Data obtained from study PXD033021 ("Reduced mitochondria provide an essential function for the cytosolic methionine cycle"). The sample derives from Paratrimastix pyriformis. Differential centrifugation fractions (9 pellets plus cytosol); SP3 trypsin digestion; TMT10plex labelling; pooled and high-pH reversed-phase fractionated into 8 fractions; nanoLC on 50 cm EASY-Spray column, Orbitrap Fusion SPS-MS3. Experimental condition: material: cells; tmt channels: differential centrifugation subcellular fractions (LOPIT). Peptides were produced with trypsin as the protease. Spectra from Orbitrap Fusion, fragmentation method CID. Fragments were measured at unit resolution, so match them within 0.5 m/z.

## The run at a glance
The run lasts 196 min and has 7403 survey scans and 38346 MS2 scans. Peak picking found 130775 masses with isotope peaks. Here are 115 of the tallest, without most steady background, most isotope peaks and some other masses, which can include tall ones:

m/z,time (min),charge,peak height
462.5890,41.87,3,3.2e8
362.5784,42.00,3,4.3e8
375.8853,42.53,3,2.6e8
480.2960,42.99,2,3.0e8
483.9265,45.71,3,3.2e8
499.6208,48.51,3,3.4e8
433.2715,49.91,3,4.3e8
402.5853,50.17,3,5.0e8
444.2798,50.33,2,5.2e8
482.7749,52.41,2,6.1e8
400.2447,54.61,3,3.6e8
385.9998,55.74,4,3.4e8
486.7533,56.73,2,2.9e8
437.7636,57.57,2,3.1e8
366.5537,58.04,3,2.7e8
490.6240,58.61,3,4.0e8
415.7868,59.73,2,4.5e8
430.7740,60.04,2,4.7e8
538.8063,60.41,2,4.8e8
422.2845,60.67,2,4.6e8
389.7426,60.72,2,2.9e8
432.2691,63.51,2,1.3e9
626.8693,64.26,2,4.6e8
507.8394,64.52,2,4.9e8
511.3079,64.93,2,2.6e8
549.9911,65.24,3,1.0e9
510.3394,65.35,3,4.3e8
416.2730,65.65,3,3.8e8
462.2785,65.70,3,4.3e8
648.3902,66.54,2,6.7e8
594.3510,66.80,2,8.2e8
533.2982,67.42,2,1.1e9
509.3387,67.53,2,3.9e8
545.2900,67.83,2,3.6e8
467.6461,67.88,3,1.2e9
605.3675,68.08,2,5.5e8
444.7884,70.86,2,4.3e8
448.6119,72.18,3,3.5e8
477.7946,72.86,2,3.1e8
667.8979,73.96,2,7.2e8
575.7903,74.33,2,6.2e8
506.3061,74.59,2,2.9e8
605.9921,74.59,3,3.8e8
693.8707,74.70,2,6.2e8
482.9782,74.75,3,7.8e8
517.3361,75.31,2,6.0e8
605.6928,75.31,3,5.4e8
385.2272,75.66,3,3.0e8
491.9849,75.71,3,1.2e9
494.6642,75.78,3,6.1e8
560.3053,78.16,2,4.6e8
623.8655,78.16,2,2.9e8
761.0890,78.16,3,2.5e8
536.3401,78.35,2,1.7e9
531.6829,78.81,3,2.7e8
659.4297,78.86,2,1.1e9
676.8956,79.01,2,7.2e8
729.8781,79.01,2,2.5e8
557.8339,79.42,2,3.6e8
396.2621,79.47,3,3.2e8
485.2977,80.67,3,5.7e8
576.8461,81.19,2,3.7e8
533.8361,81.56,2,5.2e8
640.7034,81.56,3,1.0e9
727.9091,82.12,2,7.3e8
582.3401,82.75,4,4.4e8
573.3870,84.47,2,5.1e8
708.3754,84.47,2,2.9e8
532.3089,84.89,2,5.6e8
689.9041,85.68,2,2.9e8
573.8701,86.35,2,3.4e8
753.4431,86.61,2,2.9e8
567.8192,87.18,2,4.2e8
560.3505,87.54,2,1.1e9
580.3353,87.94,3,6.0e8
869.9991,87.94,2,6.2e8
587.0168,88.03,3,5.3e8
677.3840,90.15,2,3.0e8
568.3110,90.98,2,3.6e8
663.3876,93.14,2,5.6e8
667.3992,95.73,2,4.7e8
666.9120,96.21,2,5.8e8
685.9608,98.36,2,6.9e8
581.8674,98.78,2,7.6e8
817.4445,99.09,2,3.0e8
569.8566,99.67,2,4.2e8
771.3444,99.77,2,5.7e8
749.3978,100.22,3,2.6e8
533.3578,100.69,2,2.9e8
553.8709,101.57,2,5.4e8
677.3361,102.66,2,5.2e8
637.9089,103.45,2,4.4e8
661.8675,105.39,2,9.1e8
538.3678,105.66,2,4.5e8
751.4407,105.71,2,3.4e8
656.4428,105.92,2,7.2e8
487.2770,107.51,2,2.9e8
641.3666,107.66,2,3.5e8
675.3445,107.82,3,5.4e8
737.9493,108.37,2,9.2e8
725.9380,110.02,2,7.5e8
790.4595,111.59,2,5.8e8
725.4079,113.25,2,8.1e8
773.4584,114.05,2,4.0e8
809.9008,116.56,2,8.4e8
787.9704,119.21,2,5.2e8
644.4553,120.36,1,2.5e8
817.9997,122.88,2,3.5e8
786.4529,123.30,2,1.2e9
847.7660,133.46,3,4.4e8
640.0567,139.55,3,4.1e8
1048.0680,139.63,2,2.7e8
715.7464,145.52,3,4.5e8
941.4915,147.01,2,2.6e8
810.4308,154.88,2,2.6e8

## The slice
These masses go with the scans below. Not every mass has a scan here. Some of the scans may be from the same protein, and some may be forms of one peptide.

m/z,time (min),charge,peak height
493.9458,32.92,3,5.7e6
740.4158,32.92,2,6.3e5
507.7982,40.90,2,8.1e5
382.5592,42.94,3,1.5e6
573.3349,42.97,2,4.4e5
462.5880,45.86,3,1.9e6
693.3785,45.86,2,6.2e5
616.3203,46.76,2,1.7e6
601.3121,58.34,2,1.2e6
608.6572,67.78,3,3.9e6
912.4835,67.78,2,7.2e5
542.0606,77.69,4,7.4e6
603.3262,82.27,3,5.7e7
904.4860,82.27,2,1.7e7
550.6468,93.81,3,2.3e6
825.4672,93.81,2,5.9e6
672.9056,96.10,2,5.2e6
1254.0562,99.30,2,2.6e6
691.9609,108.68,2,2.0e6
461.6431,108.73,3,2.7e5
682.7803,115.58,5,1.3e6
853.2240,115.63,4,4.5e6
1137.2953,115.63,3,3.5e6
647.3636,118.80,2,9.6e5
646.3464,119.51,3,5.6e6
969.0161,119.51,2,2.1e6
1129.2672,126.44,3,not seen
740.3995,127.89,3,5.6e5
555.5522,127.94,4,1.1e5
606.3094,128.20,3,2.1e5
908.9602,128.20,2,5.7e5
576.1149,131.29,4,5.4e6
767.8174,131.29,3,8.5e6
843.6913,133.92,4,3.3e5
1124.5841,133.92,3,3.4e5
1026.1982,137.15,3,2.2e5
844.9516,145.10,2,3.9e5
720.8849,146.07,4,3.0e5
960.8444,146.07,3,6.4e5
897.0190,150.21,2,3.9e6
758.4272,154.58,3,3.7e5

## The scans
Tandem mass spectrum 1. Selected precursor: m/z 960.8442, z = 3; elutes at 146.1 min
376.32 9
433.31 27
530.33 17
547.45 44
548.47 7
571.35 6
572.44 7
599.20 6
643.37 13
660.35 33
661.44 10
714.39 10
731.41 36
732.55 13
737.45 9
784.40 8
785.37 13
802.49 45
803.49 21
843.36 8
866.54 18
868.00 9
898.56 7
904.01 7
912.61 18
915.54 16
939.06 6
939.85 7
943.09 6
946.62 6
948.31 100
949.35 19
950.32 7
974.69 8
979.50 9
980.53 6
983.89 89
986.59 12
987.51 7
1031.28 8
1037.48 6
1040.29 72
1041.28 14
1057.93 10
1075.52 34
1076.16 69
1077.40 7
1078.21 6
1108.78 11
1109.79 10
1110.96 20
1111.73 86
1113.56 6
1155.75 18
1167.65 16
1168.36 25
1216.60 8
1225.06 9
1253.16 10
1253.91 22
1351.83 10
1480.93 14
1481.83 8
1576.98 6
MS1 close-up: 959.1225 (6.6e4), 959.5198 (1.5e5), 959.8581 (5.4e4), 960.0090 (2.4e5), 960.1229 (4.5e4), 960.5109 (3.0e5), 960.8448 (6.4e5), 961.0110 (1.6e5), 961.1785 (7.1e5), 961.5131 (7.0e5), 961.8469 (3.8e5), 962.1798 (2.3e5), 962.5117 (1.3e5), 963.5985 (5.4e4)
Peak assignments: 376.32 [y1 +K[TMT6plex]]; 433.31 [y2 +G]; 547.45 [y3 +N]; 660.35 [y4 +L]; 731.41 [y5 +A]; 802.49 [y6 +A]; 915.54 [y7 +I]; 986.59 [y8 +A]; 737.45 [b5]; 866.54 [b6 +E]; 979.50 [b7 +L]; 1108.78 [b8 +E]; 1351.83 [b10 +NE]; 1480.93 [b11 +E]; 912.61 [b14²⁺ +SQQ]; 948.31 [b15²⁺ +A]; 983.89 [b16²⁺ +A]; 1040.29 [b17²⁺ +I]; 1075.52 [b18²⁺ +A]; 1110.96 [b19²⁺ +A]; 1225.06 [b21²⁺ +LN]; 1253.16 [b22²⁺ +G]; 530.33 [y3-NH3]; 643.37 [y4-NH3]; 714.39 [y5-NH3]; 898.56 [y7-NH3]; 939.06 [b15-H2O²⁺]; 974.69 [b16-H2O²⁺]; 1031.28 [b17-H2O²⁺]; 1167.65 [b20²⁺ or y10-H2O]; 548.47 [y3 isotope]; 661.44 [y4 isotope]; 732.55 [y5 isotope]; 803.49 [y6 isotope]; 980.53 [b7 isotope]; 987.51 [y8 isotope]; 1481.83 [b11 isotope]
Assignment: [TMT6plex]-GFGFVELENEESQQAAIAALNGK[TMT6plex] 99%

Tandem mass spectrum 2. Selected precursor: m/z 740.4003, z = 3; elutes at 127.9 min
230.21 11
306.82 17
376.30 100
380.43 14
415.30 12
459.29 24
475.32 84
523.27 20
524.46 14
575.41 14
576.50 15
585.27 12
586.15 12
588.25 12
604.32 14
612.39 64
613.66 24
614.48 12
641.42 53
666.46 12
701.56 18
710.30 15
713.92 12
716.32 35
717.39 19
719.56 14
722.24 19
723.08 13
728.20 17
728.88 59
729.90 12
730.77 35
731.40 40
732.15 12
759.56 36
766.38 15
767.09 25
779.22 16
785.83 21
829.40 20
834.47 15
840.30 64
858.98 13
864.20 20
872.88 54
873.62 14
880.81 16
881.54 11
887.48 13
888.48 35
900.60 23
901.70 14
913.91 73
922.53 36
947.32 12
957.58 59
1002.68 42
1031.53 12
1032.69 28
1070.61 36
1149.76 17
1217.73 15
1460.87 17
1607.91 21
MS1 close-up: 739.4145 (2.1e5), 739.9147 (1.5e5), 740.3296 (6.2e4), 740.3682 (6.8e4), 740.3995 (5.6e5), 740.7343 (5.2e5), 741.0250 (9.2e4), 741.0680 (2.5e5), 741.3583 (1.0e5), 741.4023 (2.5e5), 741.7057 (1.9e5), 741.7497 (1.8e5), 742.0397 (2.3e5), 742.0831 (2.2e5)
Peak assignments: 376.30 [y1 +K[TMT6plex]]; 475.32 [y2 +V]; 612.39 [y3 +H]; 306.82 [y3²⁺]; 759.56 [y4 +F]; 380.43 [y4²⁺]; 888.48 [y5 +E]; 1002.68 [y6 +N]; 1149.76 [y7 +F]; 575.41 [y7²⁺]; 459.29 [b2 +[TMT6plex]-ND]; 588.25 [b3 +E]; 716.32 [b4 +Q]; 829.40 [b5 +L]; 900.60 [b6 +A]; 957.58 [b7 +G]; 1070.61 [b8 +L]; 1217.73 [b9 +F]; 666.46 [b10²⁺ +N]; 1460.87 [b11 +E]; 730.77 [b11²⁺]; 1607.91 [b12 +F]; 872.88 [b13²⁺ +H]; 922.53 [b14²⁺ +V]; 864.20 [b13-H2O²⁺]; 717.39 [b4 isotope]; 901.70 [b6 isotope]
Assignment: [TMT6plex]-NDEQLAGLFNEFHVK[TMT6plex] 99%

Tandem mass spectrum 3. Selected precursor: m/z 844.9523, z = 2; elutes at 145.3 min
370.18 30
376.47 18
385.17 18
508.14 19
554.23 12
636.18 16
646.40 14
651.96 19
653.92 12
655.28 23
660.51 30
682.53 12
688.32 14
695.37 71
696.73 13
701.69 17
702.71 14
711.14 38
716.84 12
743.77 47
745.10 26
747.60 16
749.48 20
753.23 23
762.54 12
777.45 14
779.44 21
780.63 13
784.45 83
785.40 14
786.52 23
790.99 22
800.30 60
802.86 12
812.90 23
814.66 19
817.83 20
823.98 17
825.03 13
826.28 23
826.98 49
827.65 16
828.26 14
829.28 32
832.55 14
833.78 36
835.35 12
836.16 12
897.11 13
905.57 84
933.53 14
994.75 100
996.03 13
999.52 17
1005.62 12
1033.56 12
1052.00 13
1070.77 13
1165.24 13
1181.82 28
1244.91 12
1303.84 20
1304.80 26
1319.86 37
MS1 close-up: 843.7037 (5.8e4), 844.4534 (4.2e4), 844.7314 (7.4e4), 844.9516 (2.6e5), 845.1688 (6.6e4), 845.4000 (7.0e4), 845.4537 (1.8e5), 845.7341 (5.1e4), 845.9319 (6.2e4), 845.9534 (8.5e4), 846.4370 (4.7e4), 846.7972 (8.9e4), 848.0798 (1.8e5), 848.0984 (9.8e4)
Peak assignments: 370.18 [y3 +TSY]; 695.37 [y6 +PDI]; 905.57 [y8 +PL]; 554.23 [b4]; 655.28 [b5 +T]; 784.45 [b6 +E]; 994.75 [b8 +PL]; 1319.86 [b11 +PDI]; 785.40 [b6 isotope]
Assignment: [TMT6plex]-GGPLTEPLPDITSY 60%

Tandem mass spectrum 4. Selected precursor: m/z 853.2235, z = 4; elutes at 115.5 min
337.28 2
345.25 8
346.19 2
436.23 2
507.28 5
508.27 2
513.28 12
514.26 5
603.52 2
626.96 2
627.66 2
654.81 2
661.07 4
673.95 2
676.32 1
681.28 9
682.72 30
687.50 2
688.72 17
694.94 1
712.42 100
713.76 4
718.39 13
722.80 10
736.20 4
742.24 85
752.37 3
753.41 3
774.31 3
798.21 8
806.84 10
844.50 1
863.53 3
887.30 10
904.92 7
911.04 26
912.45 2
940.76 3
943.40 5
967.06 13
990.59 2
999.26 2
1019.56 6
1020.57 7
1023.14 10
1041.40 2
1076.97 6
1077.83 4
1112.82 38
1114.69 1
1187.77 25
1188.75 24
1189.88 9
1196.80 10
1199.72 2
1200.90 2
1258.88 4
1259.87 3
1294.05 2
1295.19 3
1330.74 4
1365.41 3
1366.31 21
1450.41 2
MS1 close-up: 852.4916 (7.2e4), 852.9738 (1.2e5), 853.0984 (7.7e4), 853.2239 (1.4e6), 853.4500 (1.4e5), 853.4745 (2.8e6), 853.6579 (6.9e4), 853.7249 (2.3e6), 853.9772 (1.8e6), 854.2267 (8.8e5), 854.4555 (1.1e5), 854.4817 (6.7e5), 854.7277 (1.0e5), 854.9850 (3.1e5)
Peak assignments: 345.25 [y3 +PTQ]; 513.28 [y5 +PA]; 681.28 [y7 +PA]; 752.37 [y8 +A]; 1019.56 [y11 +PVA]; 1187.77 [y13 +PA]; 1258.88 [y14 +A]; 722.80 [b12²⁺]; 806.84 [b14²⁺ +PA]; 1041.40 [b19²⁺]; 1076.97 [b20²⁺ +A]; 514.26 [y5 isotope]; 1188.75 [y13 isotope]; 1259.87 [y14 isotope]
Assignment: [TMT6plex]-EEPPRPVAPVAAPAPVATTAAPAPVAAPAPAPTQ 90%

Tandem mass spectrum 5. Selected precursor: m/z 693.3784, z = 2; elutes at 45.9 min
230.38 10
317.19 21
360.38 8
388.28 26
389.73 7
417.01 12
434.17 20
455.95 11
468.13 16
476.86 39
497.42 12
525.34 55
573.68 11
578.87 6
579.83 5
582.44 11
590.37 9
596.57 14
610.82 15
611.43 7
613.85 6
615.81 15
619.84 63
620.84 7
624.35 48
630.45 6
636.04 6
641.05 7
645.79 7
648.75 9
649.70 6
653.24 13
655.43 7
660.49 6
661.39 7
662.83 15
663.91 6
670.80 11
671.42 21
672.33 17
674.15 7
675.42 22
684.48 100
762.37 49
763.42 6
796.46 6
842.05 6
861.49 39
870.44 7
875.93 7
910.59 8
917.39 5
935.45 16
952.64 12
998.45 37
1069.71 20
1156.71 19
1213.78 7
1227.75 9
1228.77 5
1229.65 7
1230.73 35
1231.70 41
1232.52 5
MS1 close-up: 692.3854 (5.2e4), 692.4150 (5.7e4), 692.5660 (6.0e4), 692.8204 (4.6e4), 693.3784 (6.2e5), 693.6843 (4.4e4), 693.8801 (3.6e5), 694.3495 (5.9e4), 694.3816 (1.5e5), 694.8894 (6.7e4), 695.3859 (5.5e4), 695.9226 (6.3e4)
Peak assignments: 434.17 [y4]; 590.37 [y5 +R]; 762.37 [y7 +AT]; 861.49 [y8 +V]; 998.45 [y9 +H]; 1069.71 [y10 +A]; 317.19 [b1 +[TMT6plex]-S]; 388.28 [b2 +A]; 525.34 [b3 +H]; 624.35 [b4 +V]; 796.46 [b6 +AT]; 952.64 [b7 +R]; 476.86 [b7²⁺]; 582.44 [b9²⁺ +PN]; 610.82 [b10²⁺ +G]; 935.45 [b7-NH3]; 497.42 [a3]; 684.48 [precursor-H2O²⁺]; 763.42 [y7 isotope]
Assignment: [TMT6plex]-SAHVATRPNGF 99%

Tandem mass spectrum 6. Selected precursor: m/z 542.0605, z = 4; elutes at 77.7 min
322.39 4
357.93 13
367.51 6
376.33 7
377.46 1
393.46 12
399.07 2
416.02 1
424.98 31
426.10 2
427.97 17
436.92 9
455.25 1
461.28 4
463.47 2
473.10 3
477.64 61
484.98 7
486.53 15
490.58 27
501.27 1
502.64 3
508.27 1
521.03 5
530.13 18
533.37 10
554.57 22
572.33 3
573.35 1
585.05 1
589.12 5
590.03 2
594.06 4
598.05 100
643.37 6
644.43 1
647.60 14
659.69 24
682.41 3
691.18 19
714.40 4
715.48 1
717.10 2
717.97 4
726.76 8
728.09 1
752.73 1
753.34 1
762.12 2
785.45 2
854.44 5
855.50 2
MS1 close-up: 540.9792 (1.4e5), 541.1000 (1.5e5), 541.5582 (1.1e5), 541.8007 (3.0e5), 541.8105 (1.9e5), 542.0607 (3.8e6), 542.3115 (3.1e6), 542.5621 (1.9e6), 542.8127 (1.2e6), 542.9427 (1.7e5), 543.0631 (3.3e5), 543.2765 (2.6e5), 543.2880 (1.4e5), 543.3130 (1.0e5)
Peak assignments: 376.33 [y1 +K[TMT6plex]]; 424.98 [y3²⁺ +DK[TMT6plex]]; 490.58 [y4²⁺ +M]; 554.57 [y5²⁺ +Q]; 598.05 [y6²⁺ +S]; 647.60 [y7²⁺ +V]; 691.18 [y8²⁺ +S]; 762.12 [y10²⁺ +AA]; 572.33 [b4]; 643.37 [b5 +A]; 714.40 [b6 +A]; 357.93 [b6²⁺]; 785.45 [b7 +A]; 393.46 [b7²⁺]; 436.92 [b8²⁺ +S]; 486.53 [b9²⁺ +V]; 530.13 [b10²⁺ +S]; 594.06 [b11²⁺ +Q]; 659.69 [b12²⁺ +M]; 854.44 [b8-H2O]; 427.97 [b8-H2O²⁺]; 477.64 [b9-H2O²⁺]; 377.46 [y1 isotope]; 573.35 [b4 isotope]; 644.43 [b5 isotope]; 855.50 [b8-H2O isotope]
Assignment: [TMT6plex]-EAAAAAASVSQMDK[TMT6plex]K[TMT6plex] 99%

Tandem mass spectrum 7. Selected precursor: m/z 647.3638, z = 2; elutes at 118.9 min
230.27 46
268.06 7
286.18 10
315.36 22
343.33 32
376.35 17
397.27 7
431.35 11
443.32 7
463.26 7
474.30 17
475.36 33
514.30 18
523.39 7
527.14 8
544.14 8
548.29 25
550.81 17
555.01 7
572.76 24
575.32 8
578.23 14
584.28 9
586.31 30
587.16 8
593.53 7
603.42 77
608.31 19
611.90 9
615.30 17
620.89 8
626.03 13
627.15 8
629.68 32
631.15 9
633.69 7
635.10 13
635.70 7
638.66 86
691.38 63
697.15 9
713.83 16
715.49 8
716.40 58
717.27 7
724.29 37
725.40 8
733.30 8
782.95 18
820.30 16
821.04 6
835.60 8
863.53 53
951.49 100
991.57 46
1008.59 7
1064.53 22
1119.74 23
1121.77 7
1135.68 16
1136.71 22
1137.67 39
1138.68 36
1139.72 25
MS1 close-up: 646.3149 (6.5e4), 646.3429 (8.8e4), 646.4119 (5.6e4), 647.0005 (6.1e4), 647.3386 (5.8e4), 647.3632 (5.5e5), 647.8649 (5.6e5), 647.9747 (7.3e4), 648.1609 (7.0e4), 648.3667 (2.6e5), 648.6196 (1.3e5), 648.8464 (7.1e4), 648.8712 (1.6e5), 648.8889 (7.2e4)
Peak assignments: 431.35 [y3 +QQR]; 578.23 [y4 +F]; 691.38 [y5 +L]; 951.49 [y7 +ME]; 343.33 [b1 +[TMT6plex]-I]; 474.30 [b2 +M]; 603.42 [b3 +E]; 716.40 [b4 +L]; 863.53 [b5 +F]; 991.57 [b6 +Q]; 1119.74 [b7 +Q]; 286.18 [y2-NH3]; 315.36 [a1]; 575.32 [a3]; 835.60 [a5]; 638.66 [precursor-H2O²⁺]; 717.27 [b4 isotope]
Assignment: [TMT6plex]-IMELFQQR 99%

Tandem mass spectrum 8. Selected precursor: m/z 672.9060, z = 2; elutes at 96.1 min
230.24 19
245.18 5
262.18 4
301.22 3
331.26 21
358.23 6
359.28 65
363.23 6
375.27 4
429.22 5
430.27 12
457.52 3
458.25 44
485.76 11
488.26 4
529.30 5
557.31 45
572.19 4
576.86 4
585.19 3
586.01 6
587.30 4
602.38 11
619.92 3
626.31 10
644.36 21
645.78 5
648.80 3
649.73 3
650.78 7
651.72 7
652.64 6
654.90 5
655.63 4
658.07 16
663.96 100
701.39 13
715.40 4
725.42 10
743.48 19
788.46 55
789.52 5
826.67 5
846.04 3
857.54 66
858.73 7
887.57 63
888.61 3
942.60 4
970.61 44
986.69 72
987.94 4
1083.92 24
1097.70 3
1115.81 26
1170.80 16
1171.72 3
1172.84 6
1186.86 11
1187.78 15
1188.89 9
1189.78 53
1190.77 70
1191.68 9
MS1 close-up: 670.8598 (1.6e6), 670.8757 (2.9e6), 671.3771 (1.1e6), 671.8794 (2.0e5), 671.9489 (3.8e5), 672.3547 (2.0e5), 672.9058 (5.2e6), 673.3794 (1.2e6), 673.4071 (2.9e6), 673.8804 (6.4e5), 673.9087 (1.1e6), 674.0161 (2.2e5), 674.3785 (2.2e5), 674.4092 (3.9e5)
Peak assignments: 262.18 [y2 +SR]; 375.27 [y3 +I]; 488.26 [y4 +I]; 602.38 [y5 +N]; 701.39 [y6 +V]; 788.46 [y7 +S]; 887.57 [y8 +V]; 986.69 [y9 +V]; 359.28 [b1 +[TMT6plex]-E]; 458.25 [b2 +V]; 557.31 [b3 +V]; 644.36 [b4 +S]; 743.48 [b5 +V]; 857.54 [b6 +N]; 970.61 [b7 +I]; 1170.80 [b9 +IS]; 245.18 [y2-NH3]; 358.23 [y3-NH3]; 626.31 [b4-H2O]; 725.42 [b5-H2O]; 331.26 [a1]; 430.27 [a2]; 529.30 [a3]; 942.60 [a7]; 663.96 [precursor-H2O²⁺]; 789.52 [y7 isotope]; 858.73 [b6 isotope]; 888.61 [y8 isotope]; 1171.72 [b9 isotope]
Assignment: [TMT6plex]-EVVSVNIISR 99%

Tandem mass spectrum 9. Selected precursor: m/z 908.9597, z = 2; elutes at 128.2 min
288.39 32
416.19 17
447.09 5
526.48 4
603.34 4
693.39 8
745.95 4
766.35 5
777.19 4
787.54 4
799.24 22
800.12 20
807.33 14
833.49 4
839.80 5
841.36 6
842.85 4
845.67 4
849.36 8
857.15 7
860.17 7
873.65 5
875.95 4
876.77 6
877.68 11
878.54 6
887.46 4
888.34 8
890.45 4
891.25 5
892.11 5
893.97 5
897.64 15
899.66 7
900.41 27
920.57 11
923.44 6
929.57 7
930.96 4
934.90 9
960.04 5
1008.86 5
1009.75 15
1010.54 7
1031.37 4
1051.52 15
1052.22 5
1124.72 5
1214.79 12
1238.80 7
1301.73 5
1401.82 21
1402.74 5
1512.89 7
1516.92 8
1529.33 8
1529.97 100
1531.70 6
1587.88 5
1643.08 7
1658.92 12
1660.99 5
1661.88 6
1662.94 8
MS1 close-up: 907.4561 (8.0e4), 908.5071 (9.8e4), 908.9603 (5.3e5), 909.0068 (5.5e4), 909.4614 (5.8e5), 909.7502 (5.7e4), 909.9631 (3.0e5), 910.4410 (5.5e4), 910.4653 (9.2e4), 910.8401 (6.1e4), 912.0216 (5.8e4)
Peak assignments: 288.39 [y2 +LR]; 603.34 [y5 +SLD]; 897.64 [y7 +MY]; 1124.72 [y9 +NL]; 1238.80 [y10 +N]; 1401.82 [y11 +Y]; 1516.92 [y12 +D]; 416.19 [b2 +[TMT6plex]-AD]; 693.39 [b4 +YN]; 807.33 [b5 +N]; 920.57 [b6 +L]; 1051.52 [b7 +M]; 1214.79 [b8 +Y]; 1301.73 [b9 +S]; 1529.97 [b11 +LD]; 1643.08 [b12 +L]; 1512.89 [b11-NH3]; 900.41 [precursor-H2O²⁺]; 1402.74 [y11 isotope]
Assignment: [TMT6plex]-ADYNNLMYSLDLR 99%

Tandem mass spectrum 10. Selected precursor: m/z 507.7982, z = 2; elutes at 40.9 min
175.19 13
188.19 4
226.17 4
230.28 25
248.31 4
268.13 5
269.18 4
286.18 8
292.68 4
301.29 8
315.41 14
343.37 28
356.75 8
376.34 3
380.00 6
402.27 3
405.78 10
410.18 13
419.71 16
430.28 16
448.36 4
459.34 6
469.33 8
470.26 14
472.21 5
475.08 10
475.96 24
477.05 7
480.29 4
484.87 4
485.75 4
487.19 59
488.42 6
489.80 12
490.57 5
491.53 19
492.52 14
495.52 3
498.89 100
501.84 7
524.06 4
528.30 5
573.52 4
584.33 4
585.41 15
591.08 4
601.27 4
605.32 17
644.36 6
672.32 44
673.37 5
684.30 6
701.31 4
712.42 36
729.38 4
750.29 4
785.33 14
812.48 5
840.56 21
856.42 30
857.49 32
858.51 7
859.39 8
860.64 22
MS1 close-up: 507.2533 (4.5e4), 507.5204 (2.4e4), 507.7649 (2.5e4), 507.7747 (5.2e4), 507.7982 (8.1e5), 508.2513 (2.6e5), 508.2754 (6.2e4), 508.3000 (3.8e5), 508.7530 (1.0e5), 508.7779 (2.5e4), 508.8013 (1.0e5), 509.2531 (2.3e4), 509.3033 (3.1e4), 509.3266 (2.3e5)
Peak assignments: 175.19 [y1 +R]; 528.30 [y4 +PQQ]; 585.41 [y5 +G]; 672.32 [y6 +S]; 343.37 [b1 +[TMT6plex]-L]; 430.28 [b2 +S]; 487.19 [b3 +G]; 584.33 [b4 +P]; 712.42 [b5 +Q]; 840.56 [b6 +Q]; 286.18 [y2-NH3]; 469.33 [b3-H2O]; 315.41 [a1]; 402.27 [a2]; 459.34 [a3]; 498.89 [precursor-H2O²⁺]; 673.37 [y6 isotope]
Assignment: [TMT6plex]-LSGPQQR 90%

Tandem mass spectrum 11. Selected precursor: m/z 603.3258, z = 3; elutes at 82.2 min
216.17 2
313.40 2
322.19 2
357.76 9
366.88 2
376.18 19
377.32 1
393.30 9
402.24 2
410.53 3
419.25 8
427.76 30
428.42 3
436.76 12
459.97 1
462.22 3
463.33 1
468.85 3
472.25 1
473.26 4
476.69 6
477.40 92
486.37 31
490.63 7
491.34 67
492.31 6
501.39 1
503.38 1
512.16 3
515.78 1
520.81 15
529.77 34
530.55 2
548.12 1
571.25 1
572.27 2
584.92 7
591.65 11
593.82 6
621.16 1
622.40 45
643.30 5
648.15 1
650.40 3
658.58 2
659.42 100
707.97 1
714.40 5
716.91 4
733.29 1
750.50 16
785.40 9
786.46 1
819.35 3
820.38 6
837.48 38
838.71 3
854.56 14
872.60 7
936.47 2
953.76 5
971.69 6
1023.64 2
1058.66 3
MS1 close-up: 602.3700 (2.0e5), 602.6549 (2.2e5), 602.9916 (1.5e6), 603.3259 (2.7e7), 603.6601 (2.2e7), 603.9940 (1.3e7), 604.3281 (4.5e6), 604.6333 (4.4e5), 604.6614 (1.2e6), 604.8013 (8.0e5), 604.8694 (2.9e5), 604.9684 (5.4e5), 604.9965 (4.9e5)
Compared with scan 6, this peptide measures about 357.26 Da lighter. Recurring here: scan 6's b7, b7²⁺, b8²⁺, b9²⁺, b10²⁺, b11²⁺, b12²⁺ and y1. Shifted by that mass, divided by the ion's charge: scan 6's y6²⁺ to 419.25 (y5²⁺ here), y7²⁺ to 468.85 (y6²⁺ here).
Peak assignments: 376.18 [y1 +K[TMT6plex]]; 491.34 [y2 +D]; 622.40 [y3 +M]; 750.50 [y4 +Q]; 837.48 [y5 +S]; 419.25 [y5²⁺]; 468.85 [y6²⁺ +V]; 572.27 [b4]; 643.30 [b5 +A]; 714.40 [b6 +A]; 357.76 [b6²⁺]; 785.40 [b7 +A]; 393.30 [b7²⁺]; 872.60 [b8 +S]; 436.76 [b8²⁺]; 971.69 [b9 +V]; 486.37 [b9²⁺]; 1058.66 [b10 +S]; 529.77 [b10²⁺]; 593.82 [b11²⁺ +Q]; 659.42 [b12²⁺ +M]; 820.38 [y5-NH3]; 854.56 [b8-H2O]; 427.76 [b8-H2O²⁺]; 477.40 [b9-H2O²⁺]; 520.81 [b10-H2O²⁺]; 584.92 [b11-H2O²⁺]; 650.40 [b12-H2O²⁺]; 402.24 [a2]; 377.32 [y1 isotope]; 492.31 [y2 isotope]; 786.46 [b7 isotope]
Assignment: [TMT6plex]-EAAAAAASVSQMDK[TMT6plex] 99%

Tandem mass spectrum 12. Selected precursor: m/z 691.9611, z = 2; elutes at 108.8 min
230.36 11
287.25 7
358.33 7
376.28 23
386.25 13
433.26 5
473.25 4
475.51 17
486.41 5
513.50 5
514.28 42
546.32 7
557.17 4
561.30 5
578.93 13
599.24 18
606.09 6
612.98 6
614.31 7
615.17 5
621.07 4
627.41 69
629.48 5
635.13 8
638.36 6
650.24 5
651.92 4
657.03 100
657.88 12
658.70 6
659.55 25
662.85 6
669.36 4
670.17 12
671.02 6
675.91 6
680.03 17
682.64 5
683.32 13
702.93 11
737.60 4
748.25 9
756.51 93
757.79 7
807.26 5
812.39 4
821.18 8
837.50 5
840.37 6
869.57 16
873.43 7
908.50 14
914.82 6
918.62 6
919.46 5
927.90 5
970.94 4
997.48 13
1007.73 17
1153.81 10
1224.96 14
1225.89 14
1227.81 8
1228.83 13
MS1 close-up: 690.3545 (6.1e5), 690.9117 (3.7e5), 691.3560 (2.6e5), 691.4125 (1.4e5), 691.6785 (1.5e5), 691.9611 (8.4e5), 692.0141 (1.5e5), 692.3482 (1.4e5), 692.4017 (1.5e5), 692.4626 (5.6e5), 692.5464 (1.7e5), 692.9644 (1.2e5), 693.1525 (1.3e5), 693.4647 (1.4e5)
Peak assignments: 376.28 [y1 +K[TMT6plex]]; 475.51 [y2 +V]; 546.32 [y3 +A]; 659.55 [y4 +L]; 756.51 [y5 +P]; 869.57 [y6 +I]; 287.25 [b1 +[TMT6plex]-G]; 386.25 [b2 +V]; 514.28 [b3 +Q]; 627.41 [b4 +I]; 837.50 [b6 +PL]; 908.50 [b7 +A]; 1007.73 [b8 +V]; 486.41 [a3]
Assignment: [TMT6plex]-GVQIPLAVK[TMT6plex] 99%

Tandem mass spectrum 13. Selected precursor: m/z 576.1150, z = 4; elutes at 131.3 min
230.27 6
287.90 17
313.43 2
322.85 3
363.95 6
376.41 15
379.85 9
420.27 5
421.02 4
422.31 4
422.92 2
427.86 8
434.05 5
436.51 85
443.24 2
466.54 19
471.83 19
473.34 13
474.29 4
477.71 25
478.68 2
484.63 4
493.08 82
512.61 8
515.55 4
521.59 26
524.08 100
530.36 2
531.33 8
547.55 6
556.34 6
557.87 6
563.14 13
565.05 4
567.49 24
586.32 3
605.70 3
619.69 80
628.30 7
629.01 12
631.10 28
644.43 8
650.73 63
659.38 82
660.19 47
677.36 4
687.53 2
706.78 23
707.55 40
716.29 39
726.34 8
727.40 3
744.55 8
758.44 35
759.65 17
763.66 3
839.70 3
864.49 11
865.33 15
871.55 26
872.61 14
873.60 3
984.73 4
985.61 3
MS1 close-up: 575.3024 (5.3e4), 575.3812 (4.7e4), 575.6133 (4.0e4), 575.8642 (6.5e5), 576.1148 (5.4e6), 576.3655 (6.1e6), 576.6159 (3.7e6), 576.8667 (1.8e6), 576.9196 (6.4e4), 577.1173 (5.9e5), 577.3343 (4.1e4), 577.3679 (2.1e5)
Peak assignments: 376.41 [y1 +K[TMT6plex]]; 287.90 [y3²⁺ +PT]; 466.54 [y4²⁺ +K[TMT6plex]]; 524.08 [y5²⁺ +D]; 631.10 [y7²⁺ +TI]; 659.38 [y8²⁺ +G]; 716.29 [y9²⁺ +I]; 531.33 [b3 +[TMT6plex]-TSL]; 644.43 [b4 +L]; 758.44 [b5 +N]; 379.85 [b5²⁺]; 871.55 [b6 +I]; 436.51 [b6²⁺]; 984.73 [b7 +I]; 493.08 [b7²⁺]; 521.59 [b8²⁺ +G]; 864.49 [b12²⁺]; 556.34 [y3-H2O]; 563.14 [b9-H2O²⁺]; 619.69 [b10-H2O²⁺]; 477.71 [y9³⁺ or y2]; 872.61 [b6 isotope]; 985.61 [b7 isotope]
Assignment: [TMT6plex]-TSLLNIIGTIDK[TMT6plex]PTK[TMT6plex] 99%

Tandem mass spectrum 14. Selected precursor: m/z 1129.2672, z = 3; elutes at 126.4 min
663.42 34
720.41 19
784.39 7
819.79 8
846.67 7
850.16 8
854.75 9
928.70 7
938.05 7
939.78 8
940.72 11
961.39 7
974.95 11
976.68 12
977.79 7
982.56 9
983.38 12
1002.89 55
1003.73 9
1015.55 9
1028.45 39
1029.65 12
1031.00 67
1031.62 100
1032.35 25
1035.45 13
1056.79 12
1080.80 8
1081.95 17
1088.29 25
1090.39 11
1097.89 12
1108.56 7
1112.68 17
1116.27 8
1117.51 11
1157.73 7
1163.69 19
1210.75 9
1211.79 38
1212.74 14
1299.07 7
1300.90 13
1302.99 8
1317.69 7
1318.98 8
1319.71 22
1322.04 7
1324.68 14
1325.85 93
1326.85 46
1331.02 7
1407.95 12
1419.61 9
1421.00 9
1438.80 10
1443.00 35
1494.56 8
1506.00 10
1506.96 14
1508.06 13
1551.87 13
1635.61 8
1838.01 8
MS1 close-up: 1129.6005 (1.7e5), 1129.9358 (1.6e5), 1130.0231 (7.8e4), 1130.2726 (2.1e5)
Peak assignments: 1028.45 [y9]; 1157.73 [y10 +E]; 1325.85 [y12 +PA]; 663.42 [y12²⁺]; 1438.80 [y13 +L]; 940.72 [y17²⁺]; 1088.29 [y20²⁺ +PVV]; 1112.68 [b8]; 1211.79 [b9 +V]; 1407.95 [b11 +PV]; 1506.96 [b12 +V]; 846.67 [b14²⁺ +QG]; 974.95 [b16²⁺ +QQ]; 1031.00 [b17²⁺ +L]; 1210.75 [y11-H2O]; 1029.65 [y9 isotope]; 1212.74 [b9 isotope]; 1326.85 [y12 isotope]; 1508.06 [b12 isotope]
Assignment: [TMT6plex]-FPPQVQGQ[Deamidated]VPVVQGQQLPAEPQQQFAGPR 55%; [TMT6plex]-FPPQVQ[Deamidated]GQVPVVQGQQLPAEPQQQFAGPR 15%; [TMT6plex]-FPPQ[Deamidated]VQGQVPVVQGQQLPAEPQQQFAGPR 15%
Positional isomers that this scan does not fully resolve.

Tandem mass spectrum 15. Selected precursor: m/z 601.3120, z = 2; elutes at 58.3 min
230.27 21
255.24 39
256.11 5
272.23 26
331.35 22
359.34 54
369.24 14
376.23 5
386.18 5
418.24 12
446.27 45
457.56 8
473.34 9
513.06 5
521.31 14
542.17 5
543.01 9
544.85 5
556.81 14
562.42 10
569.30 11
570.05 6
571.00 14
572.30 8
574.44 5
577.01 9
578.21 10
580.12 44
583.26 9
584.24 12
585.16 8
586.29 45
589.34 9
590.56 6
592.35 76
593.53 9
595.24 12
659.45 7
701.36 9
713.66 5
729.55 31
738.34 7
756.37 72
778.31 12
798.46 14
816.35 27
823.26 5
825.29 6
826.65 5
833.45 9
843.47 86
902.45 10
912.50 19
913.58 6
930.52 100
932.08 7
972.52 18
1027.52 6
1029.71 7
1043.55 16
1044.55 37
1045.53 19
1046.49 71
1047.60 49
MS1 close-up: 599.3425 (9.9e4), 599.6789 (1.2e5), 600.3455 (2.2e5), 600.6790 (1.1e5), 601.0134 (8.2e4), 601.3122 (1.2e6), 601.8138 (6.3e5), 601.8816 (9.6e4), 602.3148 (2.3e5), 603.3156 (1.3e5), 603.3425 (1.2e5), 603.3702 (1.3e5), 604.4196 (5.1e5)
Peak assignments: 272.23 [y2 +PR]; 386.18 [y3 +N]; 473.34 [y4 +S]; 659.45 [y5 +W]; 756.37 [y6 +P]; 843.47 [y7 +S]; 359.34 [b1 +[TMT6plex]-E]; 446.27 [b2 +S]; 729.55 [b4 +PW]; 816.35 [b5 +S]; 930.52 [b6 +N]; 1027.52 [b7 +P]; 255.24 [y2-NH3]; 369.24 [y3-NH3]; 738.34 [y6-H2O]; 798.46 [b5-H2O]; 912.50 [b6-H2O]; 331.35 [a1]; 418.24 [a2]; 592.35 [precursor-H2O²⁺]
Assignment: [TMT6plex]-ESPWSNPR 99%

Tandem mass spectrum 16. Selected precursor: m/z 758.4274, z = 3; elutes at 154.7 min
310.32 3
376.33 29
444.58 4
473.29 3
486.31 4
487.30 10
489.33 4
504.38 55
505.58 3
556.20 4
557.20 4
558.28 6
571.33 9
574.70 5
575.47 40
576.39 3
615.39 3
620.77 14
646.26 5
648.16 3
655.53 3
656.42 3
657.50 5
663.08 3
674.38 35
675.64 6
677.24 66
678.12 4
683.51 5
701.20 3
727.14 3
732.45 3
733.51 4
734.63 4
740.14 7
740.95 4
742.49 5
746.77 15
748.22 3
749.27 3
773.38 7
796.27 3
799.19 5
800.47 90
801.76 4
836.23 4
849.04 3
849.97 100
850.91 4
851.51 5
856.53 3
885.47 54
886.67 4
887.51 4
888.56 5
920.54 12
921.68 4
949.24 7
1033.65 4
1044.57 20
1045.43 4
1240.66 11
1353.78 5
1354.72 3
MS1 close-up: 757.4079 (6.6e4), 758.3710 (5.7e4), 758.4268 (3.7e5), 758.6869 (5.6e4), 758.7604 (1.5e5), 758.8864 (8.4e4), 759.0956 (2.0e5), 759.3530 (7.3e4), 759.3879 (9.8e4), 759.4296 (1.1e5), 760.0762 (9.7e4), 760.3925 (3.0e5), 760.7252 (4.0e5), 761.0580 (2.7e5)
Peak assignments: 376.33 [y1 +K[TMT6plex]]; 504.38 [y2 +Q]; 575.47 [y3 +A]; 674.38 [y4 +V]; 920.54 [y6 +FV]; 1033.65 [y7 +I]; 615.39 [y9²⁺ +PV]; 1044.57 [b8]; 571.33 [b9²⁺ +P]; 1240.66 [b10 +V]; 620.77 [b10²⁺]; 1353.78 [b11 +I]; 677.24 [b11²⁺]; 800.47 [b13²⁺ +FV]; 849.97 [b14²⁺ +V]; 885.47 [b15²⁺ +A]; 487.30 [y2-NH3]; 657.50 [y4-NH3]; 576.39 [y3 isotope]; 921.68 [y6 isotope]; 1045.43 [b8 isotope]; 1354.72 [b11 isotope]
Assignment: [TMT6plex]-DMGIDPADPVIFVVAQK[TMT6plex] 99%

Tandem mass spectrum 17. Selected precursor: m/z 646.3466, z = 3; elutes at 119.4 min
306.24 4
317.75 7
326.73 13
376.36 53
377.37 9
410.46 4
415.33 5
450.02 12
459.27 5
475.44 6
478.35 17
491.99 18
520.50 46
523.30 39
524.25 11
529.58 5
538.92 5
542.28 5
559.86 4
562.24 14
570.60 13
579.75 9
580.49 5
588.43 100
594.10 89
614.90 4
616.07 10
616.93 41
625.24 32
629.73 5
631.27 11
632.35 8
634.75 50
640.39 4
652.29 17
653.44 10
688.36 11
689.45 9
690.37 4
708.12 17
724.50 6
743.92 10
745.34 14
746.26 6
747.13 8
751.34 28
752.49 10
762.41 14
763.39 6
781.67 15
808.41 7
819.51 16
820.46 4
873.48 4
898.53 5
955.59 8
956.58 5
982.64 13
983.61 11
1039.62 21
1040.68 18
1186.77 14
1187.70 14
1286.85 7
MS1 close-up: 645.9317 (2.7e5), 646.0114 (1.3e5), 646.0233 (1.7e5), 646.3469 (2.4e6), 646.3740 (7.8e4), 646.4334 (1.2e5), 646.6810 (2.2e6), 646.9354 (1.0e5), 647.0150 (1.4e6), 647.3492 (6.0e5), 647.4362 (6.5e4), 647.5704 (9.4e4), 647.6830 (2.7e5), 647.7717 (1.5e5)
Peak assignments: 376.36 [y1 +K[TMT6plex]]; 523.30 [y2 +M[Oxidation]]; 652.29 [y3 +E]; 326.73 [y3²⁺]; 751.34 [y4 +V]; 898.53 [y5 +F]; 450.02 [y5²⁺]; 955.59 [y6 +G]; 478.35 [y6²⁺]; 559.86 [y7²⁺ +Y]; 588.43 [y8²⁺ +G]; 688.36 [y10²⁺ +SL]; 415.33 [b2 +[TMT6plex]-GQ]; 562.24 [b3 +F]; 762.41 [b5 +SL]; 819.51 [b6 +G]; 410.46 [b6²⁺]; 982.64 [b7 +Y]; 491.99 [b7²⁺]; 1039.62 [b8 +G]; 520.50 [b8²⁺]; 1186.77 [b9 +F]; 594.10 [b9²⁺]; 708.12 [b11²⁺ +VE]; 781.67 [b12²⁺ +M[Oxidation]]; 631.27 [b4-H2O]; 745.34 [b5-NH3]; 634.75 [b10-H2O²⁺]; 377.37 [y1 isotope]; 524.25 [y2 isotope]; 746.26 [b5-NH3 isotope]; 752.49 [y4 isotope]; 763.39 [b5 isotope]; 820.46 [b6 isotope]; 956.58 [y6 isotope]
Assignment: [TMT6plex]-GQFSLGYGFVEM[Oxidation]K[TMT6plex] 99%

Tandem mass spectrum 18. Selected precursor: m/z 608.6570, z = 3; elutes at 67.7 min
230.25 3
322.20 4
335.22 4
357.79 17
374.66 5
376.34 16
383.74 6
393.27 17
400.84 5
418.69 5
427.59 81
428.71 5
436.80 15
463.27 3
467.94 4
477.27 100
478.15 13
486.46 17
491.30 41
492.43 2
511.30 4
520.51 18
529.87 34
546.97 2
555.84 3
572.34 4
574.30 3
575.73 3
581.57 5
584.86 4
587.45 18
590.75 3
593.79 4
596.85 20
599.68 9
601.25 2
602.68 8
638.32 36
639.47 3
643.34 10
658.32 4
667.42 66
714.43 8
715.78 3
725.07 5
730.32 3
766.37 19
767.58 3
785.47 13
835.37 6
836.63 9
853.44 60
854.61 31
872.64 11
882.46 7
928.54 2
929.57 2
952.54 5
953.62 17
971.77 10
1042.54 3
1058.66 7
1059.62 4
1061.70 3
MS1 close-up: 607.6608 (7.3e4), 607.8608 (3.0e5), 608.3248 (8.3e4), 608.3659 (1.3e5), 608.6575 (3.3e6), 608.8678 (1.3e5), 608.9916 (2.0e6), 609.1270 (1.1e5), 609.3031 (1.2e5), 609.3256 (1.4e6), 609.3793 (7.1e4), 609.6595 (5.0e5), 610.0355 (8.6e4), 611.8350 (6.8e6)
Compared with scan 11, the neutral mass is about 15.99 Da heavier. Shared peaks include that scan's b7²⁺, b8²⁺, b9²⁺, b10, b10²⁺, b11²⁺, y1 and y2. Moved by the same mass, divided by the ion's charge: scan 11's b12²⁺ to 667.42, y3 to 638.32, y4 to 766.37, y5 to 853.44.
Peak assignments: 376.34 [y1 +K[TMT6plex]]; 491.30 [y2 +D]; 638.32 [y3 +M[Oxidation]]; 766.37 [y4 +Q]; 383.74 [y4²⁺]; 853.44 [y5 +S]; 952.54 [y6 +V]; 520.51 [y7²⁺ +S]; 555.84 [y8²⁺ +A]; 572.34 [b4]; 643.34 [b5 +A]; 714.43 [b6 +A]; 357.79 [b6²⁺]; 785.47 [b7 +A]; 393.27 [b7²⁺]; 436.80 [b8²⁺ +S]; 486.46 [b9²⁺ +V]; 1058.66 [b10 +S]; 529.87 [b10²⁺]; 593.79 [b11²⁺ +Q]; 667.42 [b12²⁺ +M[Oxidation]]; 953.62 [b9-H2O]; 584.86 [b11-H2O²⁺]; 658.32 [b12-H2O²⁺]; 427.59 [y5²⁺ or b8-H2O²⁺]; 492.43 [y2 isotope]; 639.47 [y3 isotope]; 854.61 [y5 isotope]; 1059.62 [b10 isotope]
Assignment: [TMT6plex]-EAAAAAASVSQM[Oxidation]DK[TMT6plex] 99%

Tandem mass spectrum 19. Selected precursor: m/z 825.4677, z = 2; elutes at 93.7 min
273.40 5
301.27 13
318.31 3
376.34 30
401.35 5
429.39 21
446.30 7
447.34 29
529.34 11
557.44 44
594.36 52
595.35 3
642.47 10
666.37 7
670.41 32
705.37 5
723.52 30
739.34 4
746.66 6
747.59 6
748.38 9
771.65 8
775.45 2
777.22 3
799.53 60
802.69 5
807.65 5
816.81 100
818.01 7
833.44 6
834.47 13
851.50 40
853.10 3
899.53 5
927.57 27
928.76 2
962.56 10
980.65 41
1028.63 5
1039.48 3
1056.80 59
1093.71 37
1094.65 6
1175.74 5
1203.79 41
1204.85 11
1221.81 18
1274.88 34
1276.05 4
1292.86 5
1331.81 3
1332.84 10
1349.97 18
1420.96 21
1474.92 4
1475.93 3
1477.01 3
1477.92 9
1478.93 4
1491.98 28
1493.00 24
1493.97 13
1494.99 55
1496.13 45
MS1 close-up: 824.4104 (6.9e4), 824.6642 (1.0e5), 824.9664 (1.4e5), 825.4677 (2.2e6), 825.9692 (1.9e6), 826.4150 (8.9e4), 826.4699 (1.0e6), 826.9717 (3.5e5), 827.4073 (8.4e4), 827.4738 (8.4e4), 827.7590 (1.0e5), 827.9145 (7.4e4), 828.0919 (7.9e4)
Peak assignments: 376.34 [y1 +K[TMT6plex]]; 447.34 [y2 +A]; 594.36 [y3 +F]; 723.52 [y4 +E]; 851.50 [y5 +Q]; 980.65 [y6 +E]; 1093.71 [y7 +L]; 1221.81 [y8 +Q]; 1349.97 [y9 +Q]; 301.27 [b1 +[TMT6plex]-A]; 429.39 [b2 +Q]; 557.44 [b3 +Q]; 670.41 [b4 +L]; 799.53 [b5 +E]; 927.57 [b6 +Q]; 1056.80 [b7 +E]; 1203.79 [b8 +F]; 1274.88 [b9 +A]; 705.37 [y4-H2O]; 833.44 [y5-H2O]; 834.47 [y5-NH3]; 962.56 [y6-H2O]; 1331.81 [y9-H2O]; 1332.84 [y9-NH3]; 1039.48 [b7-NH3]; 273.40 [a1]; 401.35 [a2]; 529.34 [a3]; 642.47 [a4]; 771.65 [a5]; 899.53 [a6]; 1028.63 [a7]; 1175.74 [a8]; 816.81 [precursor-H2O²⁺]; 595.35 [y3 isotope]; 928.76 [b6 isotope]; 1094.65 [y7 isotope]; 1204.85 [b8 isotope]; 1276.05 [b9 isotope]
Assignment: [TMT6plex]-AQQLEQEFAK[TMT6plex] 99%

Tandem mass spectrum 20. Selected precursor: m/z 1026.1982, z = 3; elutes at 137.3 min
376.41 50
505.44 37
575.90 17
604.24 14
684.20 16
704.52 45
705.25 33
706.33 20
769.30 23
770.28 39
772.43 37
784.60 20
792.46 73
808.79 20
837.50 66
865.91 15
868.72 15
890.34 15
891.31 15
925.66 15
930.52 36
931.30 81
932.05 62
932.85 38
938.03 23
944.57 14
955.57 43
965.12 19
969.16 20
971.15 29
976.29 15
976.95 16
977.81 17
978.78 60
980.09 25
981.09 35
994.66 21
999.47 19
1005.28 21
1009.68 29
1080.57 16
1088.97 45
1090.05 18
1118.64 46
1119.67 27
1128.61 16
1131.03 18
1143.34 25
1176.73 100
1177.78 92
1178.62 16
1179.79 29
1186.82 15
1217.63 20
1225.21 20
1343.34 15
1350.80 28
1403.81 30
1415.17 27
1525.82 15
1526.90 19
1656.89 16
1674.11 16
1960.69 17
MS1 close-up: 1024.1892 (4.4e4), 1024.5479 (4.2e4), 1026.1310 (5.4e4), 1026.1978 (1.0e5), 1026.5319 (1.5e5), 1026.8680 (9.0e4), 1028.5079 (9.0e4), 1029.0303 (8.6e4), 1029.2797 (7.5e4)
Peak assignments: 376.41 [y1 +K[TMT6plex]]; 505.44 [y2 +E]; 792.46 [y5 +SEA]; 955.57 [y6 +Y]; 1118.64 [y7 +Y]; 1217.63 [y8 +V]; 1403.81 [y10 +GE]; 704.52 [b4]; 1176.73 [b10]; 1674.11 [b15]; 837.50 [b15²⁺]; 865.91 [b16²⁺ +G]; 930.52 [b17²⁺ +E]; 980.09 [b18²⁺ +V]; 1143.34 [b20²⁺ +YY]; 1186.82 [b21²⁺ +S]; 1656.89 [y13-H2O]; 977.81 [y16-H2O²⁺]; 971.15 [b18-H2O²⁺]; 1119.67 [y7 isotope]; 1177.78 [b10 isotope]
Assignment: [TMT6plex]-YVLVGEASGAPESALGEVYYSEAEK[TMT6plex] 99%

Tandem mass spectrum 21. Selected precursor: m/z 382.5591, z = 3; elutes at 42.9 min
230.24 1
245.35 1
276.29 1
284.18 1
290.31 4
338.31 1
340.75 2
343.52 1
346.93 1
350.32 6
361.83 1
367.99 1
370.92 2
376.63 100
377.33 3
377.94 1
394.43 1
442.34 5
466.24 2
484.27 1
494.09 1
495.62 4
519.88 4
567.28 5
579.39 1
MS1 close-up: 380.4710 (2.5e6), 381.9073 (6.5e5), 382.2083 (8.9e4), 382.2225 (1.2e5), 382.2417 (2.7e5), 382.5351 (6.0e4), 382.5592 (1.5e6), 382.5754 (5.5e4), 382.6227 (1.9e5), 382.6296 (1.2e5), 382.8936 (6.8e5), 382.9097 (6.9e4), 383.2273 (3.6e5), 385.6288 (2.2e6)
Peak assignments: 466.24 [y3 +QYR]; 567.28 [y4 +T]; 442.34 [b2 +[TMT6plex]-LV]; 290.31 [b3²⁺ +H]; 376.63 [precursor-H2O³⁺]
Assignment: [TMT6plex]-LVHTQYR 98%

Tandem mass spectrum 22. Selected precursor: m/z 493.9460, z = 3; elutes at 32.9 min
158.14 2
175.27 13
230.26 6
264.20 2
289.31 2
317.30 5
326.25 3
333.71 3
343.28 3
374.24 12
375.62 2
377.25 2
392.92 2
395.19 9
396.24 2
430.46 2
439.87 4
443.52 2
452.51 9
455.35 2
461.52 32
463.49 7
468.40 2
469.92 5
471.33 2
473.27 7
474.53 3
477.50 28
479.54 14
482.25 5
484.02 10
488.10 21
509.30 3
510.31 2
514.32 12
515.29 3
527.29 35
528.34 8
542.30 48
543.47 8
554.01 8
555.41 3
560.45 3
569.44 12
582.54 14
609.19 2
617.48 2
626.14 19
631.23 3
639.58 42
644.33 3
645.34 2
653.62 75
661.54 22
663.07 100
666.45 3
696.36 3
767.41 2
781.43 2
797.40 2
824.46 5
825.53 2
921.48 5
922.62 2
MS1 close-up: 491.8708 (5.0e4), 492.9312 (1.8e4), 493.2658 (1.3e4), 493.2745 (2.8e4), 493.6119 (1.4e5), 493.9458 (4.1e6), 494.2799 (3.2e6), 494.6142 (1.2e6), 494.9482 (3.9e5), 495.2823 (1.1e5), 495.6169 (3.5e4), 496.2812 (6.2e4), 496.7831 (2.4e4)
Peak assignments: 175.27 [y1 +R]; 343.28 [y3 +PA]; 527.29 [y5 +PS]; 264.20 [y5²⁺]; 469.92 [y9²⁺]; 554.01 [y11²⁺ +PA]; 582.54 [y12²⁺ +G]; 317.30 [b1 +[TMT6plex]-S]; 374.24 [b2 +G]; 471.33 [b3 +P]; 542.30 [b4 +A]; 696.36 [b6 +PG]; 797.40 [b7 +T]; 477.50 [b8²⁺ +R]; 569.44 [b10²⁺ +PS]; 653.62 [b12²⁺ +PA]; 326.25 [y3-NH3]; 509.30 [y5-H2O]; 767.41 [y7-NH3]; 824.46 [y8-NH3]; 921.48 [y9-NH3]; 514.32 [a4]; 488.10 [precursor-H2O³⁺]; 528.34 [y5 isotope]; 543.47 [b4 isotope]; 825.53 [y8-NH3 isotope]; 922.62 [y9-NH3 isotope]
Assignment: [TMT6plex]-SGPAPGTRPSPAR 99%

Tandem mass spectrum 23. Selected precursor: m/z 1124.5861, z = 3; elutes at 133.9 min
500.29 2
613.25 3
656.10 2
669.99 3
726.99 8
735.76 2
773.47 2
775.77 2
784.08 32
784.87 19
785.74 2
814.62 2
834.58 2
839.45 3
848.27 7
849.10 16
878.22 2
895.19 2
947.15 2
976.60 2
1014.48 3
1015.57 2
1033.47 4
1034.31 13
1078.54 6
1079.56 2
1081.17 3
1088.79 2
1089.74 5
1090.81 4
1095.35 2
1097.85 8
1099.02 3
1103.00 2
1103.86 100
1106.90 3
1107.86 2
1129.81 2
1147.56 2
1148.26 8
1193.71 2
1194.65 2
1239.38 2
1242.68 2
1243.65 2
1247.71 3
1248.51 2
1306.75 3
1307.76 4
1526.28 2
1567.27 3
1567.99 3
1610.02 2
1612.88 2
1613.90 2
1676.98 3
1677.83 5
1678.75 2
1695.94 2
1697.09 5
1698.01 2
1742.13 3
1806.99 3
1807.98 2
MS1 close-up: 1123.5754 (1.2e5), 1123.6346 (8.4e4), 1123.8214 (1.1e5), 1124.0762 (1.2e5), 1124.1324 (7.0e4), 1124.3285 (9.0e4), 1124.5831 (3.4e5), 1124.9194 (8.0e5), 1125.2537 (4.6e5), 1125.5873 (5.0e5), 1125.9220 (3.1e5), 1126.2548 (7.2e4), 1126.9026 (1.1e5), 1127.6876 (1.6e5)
Peak assignments: 1078.54 [y9]; 1306.75 [y11 +LD]; 1676.98 [y15]; 669.99 [b10²⁺]; 784.08 [b12²⁺ +LD]; 1033.47 [b17²⁺]; 1247.71 [b21²⁺]; 1677.83 [b13-H2O]; 1081.17 [b18-H2O²⁺]; 1079.56 [y9 isotope]; 1678.75 [b13-H2O isotope]
Assignment: [TMT6plex]-AMANRPELLLLDEPTGDLDTVNTEIVM[Oxidation]R 90%

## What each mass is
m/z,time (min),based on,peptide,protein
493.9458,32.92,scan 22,[TMT6plex]-SGPAPGTRPSPAR,Defective in cullin neddylation protein (A0ABQ8UZF0)
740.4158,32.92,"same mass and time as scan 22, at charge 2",[TMT6plex]-SGPAPGTRPSPAR,Defective in cullin neddylation protein (A0ABQ8UZF0)
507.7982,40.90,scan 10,[TMT6plex]-LSGPQQR,ABC transporter H family member 2 (A0ABQ8UHH4)
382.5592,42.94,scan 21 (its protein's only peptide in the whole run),[TMT6plex]-LVHTQYR,LicD/FKTN/FKRP nucleotidyltransferase domain-containing protein (A0ABQ8UG19) (rests on one peptide)
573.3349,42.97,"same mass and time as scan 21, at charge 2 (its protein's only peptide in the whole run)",[TMT6plex]-LVHTQYR,LicD/FKTN/FKRP nucleotidyltransferase domain-containing protein (A0ABQ8UG19) (rests on one peptide)
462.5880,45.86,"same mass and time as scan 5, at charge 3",[TMT6plex]-SAHVATRPNGF,Single-stranded TG1-3 DNA-binding protein (A0ABQ8UKZ5)
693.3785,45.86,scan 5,[TMT6plex]-SAHVATRPNGF,Single-stranded TG1-3 DNA-binding protein (A0ABQ8UKZ5)
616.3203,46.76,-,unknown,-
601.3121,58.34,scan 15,[TMT6plex]-ESPWSNPR,Microfibrillar-associated protein 1 (A0ABQ8UKL8)
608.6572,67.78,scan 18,[TMT6plex]-EAAAAAASVSQM[Oxidation]DK[TMT6plex],Single-stranded TG1-3 DNA-binding protein (A0ABQ8UKZ5)
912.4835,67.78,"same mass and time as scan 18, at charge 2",[TMT6plex]-EAAAAAASVSQM[Oxidation]DK[TMT6plex],Single-stranded TG1-3 DNA-binding protein (A0ABQ8UKZ5)
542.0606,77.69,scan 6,[TMT6plex]-EAAAAAASVSQMDK[TMT6plex]K[TMT6plex],Single-stranded TG1-3 DNA-binding protein (A0ABQ8UKZ5)
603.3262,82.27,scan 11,[TMT6plex]-EAAAAAASVSQMDK[TMT6plex],Single-stranded TG1-3 DNA-binding protein (A0ABQ8UKZ5)
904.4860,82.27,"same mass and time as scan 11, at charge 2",[TMT6plex]-EAAAAAASVSQMDK[TMT6plex],Single-stranded TG1-3 DNA-binding protein (A0ABQ8UKZ5)
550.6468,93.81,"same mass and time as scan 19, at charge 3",[TMT6plex]-AQQLEQEFAK[TMT6plex],Defective in cullin neddylation protein (A0ABQ8UZF0)
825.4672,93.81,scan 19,[TMT6plex]-AQQLEQEFAK[TMT6plex],Defective in cullin neddylation protein (A0ABQ8UZF0)
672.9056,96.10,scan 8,[TMT6plex]-EVVSVNIISR,Single-stranded TG1-3 DNA-binding protein (A0ABQ8UKZ5)
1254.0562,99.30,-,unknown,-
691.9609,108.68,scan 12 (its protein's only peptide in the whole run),[TMT6plex]-GVQIPLAVK[TMT6plex],LBP / BPI / CETP family (A0ABQ8U412) (rests on one peptide)
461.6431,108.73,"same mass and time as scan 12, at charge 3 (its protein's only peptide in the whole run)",[TMT6plex]-GVQIPLAVK[TMT6plex],LBP / BPI / CETP family (A0ABQ8U412) (rests on one peptide)
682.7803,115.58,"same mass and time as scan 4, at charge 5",[TMT6plex]-EEPPRPVAPVAAPAPVATTAAPAPVAAPAPAPTQ,Single-stranded TG1-3 DNA-binding protein (A0ABQ8UKZ5)
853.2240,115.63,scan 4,[TMT6plex]-EEPPRPVAPVAAPAPVATTAAPAPVAAPAPAPTQ,Single-stranded TG1-3 DNA-binding protein (A0ABQ8UKZ5)
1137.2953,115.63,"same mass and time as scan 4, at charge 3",[TMT6plex]-EEPPRPVAPVAAPAPVATTAAPAPVAAPAPAPTQ,Single-stranded TG1-3 DNA-binding protein (A0ABQ8UKZ5)
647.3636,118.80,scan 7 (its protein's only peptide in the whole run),[TMT6plex]-IMELFQQR,Phosphopantetheine adenylyltransferase/dephospho-CoA kinase (A0ABQ8UV58) (rests on one peptide)
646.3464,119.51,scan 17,[TMT6plex]-GQFSLGYGFVEM[Oxidation]K[TMT6plex],Single-stranded TG1-3 DNA-binding protein (A0ABQ8UKZ5)
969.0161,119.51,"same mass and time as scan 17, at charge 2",[TMT6plex]-GQFSLGYGFVEM[Oxidation]K[TMT6plex],Single-stranded TG1-3 DNA-binding protein (A0ABQ8UKZ5)
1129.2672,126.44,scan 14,[TMT6plex]-FPPQVQGQ[Deamidated]VPVVQGQQLPAEPQQQFAGPR (site uncertain),Single-stranded TG1-3 DNA-binding protein (A0ABQ8UKZ5)
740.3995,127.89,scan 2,[TMT6plex]-NDEQLAGLFNEFHVK[TMT6plex],Single-stranded TG1-3 DNA-binding protein (A0ABQ8UKZ5)
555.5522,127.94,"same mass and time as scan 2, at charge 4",[TMT6plex]-NDEQLAGLFNEFHVK[TMT6plex],Single-stranded TG1-3 DNA-binding protein (A0ABQ8UKZ5)
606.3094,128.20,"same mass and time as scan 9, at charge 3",[TMT6plex]-ADYNNLMYSLDLR,Coagulation factor 5/8 type domain protein (A0ABQ8USK9)
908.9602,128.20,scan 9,[TMT6plex]-ADYNNLMYSLDLR,Coagulation factor 5/8 type domain protein (A0ABQ8USK9)
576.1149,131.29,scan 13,[TMT6plex]-TSLLNIIGTIDK[TMT6plex]PTK[TMT6plex],ABC transporter H family member 2 (A0ABQ8UHH4)
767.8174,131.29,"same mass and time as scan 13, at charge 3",[TMT6plex]-TSLLNIIGTIDK[TMT6plex]PTK[TMT6plex],ABC transporter H family member 2 (A0ABQ8UHH4)
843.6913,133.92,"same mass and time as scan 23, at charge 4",[TMT6plex]-AMANRPELLLLDEPTGDLDTVNTEIVM[Oxidation]R,ABC transporter H family member 2 (A0ABQ8UHH4)
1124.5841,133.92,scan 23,[TMT6plex]-AMANRPELLLLDEPTGDLDTVNTEIVM[Oxidation]R,ABC transporter H family member 2 (A0ABQ8UHH4)
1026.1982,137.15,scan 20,[TMT6plex]-YVLVGEASGAPESALGEVYYSEAEK[TMT6plex],Coagulation factor 5/8 type domain protein (A0ABQ8USK9)
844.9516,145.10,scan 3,[TMT6plex]-GGPLTEPLPDITSY (uncertain),"ABC transporter H family member 2 (A0ABQ8UHH4), if the peptide is right"
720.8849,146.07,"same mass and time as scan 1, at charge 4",[TMT6plex]-GFGFVELENEESQQAAIAALNGK[TMT6plex],Single-stranded TG1-3 DNA-binding protein (A0ABQ8UKZ5)
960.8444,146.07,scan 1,[TMT6plex]-GFGFVELENEESQQAAIAALNGK[TMT6plex],Single-stranded TG1-3 DNA-binding protein (A0ABQ8UKZ5)
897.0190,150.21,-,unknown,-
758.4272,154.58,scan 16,[TMT6plex]-DMGIDPADPVIFVVAQK[TMT6plex],Defective in cullin neddylation protein (A0ABQ8UZF0)

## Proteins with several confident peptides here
- Scans 1, 2, 4, 5, 6, 8, 11, 14, 17 and 18: 9 peptides of Single-stranded TG1-3 DNA-binding protein (PAPYR_3937, A0ABQ8UKZ5). These scans cover residues 28-65, 106-134, 177-202, 205-227 and 241-274 of its 274 residues.
- Scans 9 and 20: 2 peptides of Coagulation factor 5/8 type domain protein (PAPYR_1279, A0ABQ8USK9). These scans cover residues 490-514 and 568-580 of its 587 residues.
- Scans 10, 13 and 23: 3 peptides of ABC transporter H family member 2 (PAPYR_7262, A0ABQ8UHH4). These scans cover residues 89-103, 200-227 and 394-400 of its 880 residues. Scan 3 may belong here too.
- Scans 16, 19 and 22: 3 peptides of Defective in cullin neddylation protein (PAPYR_403, A0ABQ8UZF0). These scans cover residues 73-95 and 119-135 of its 288 residues.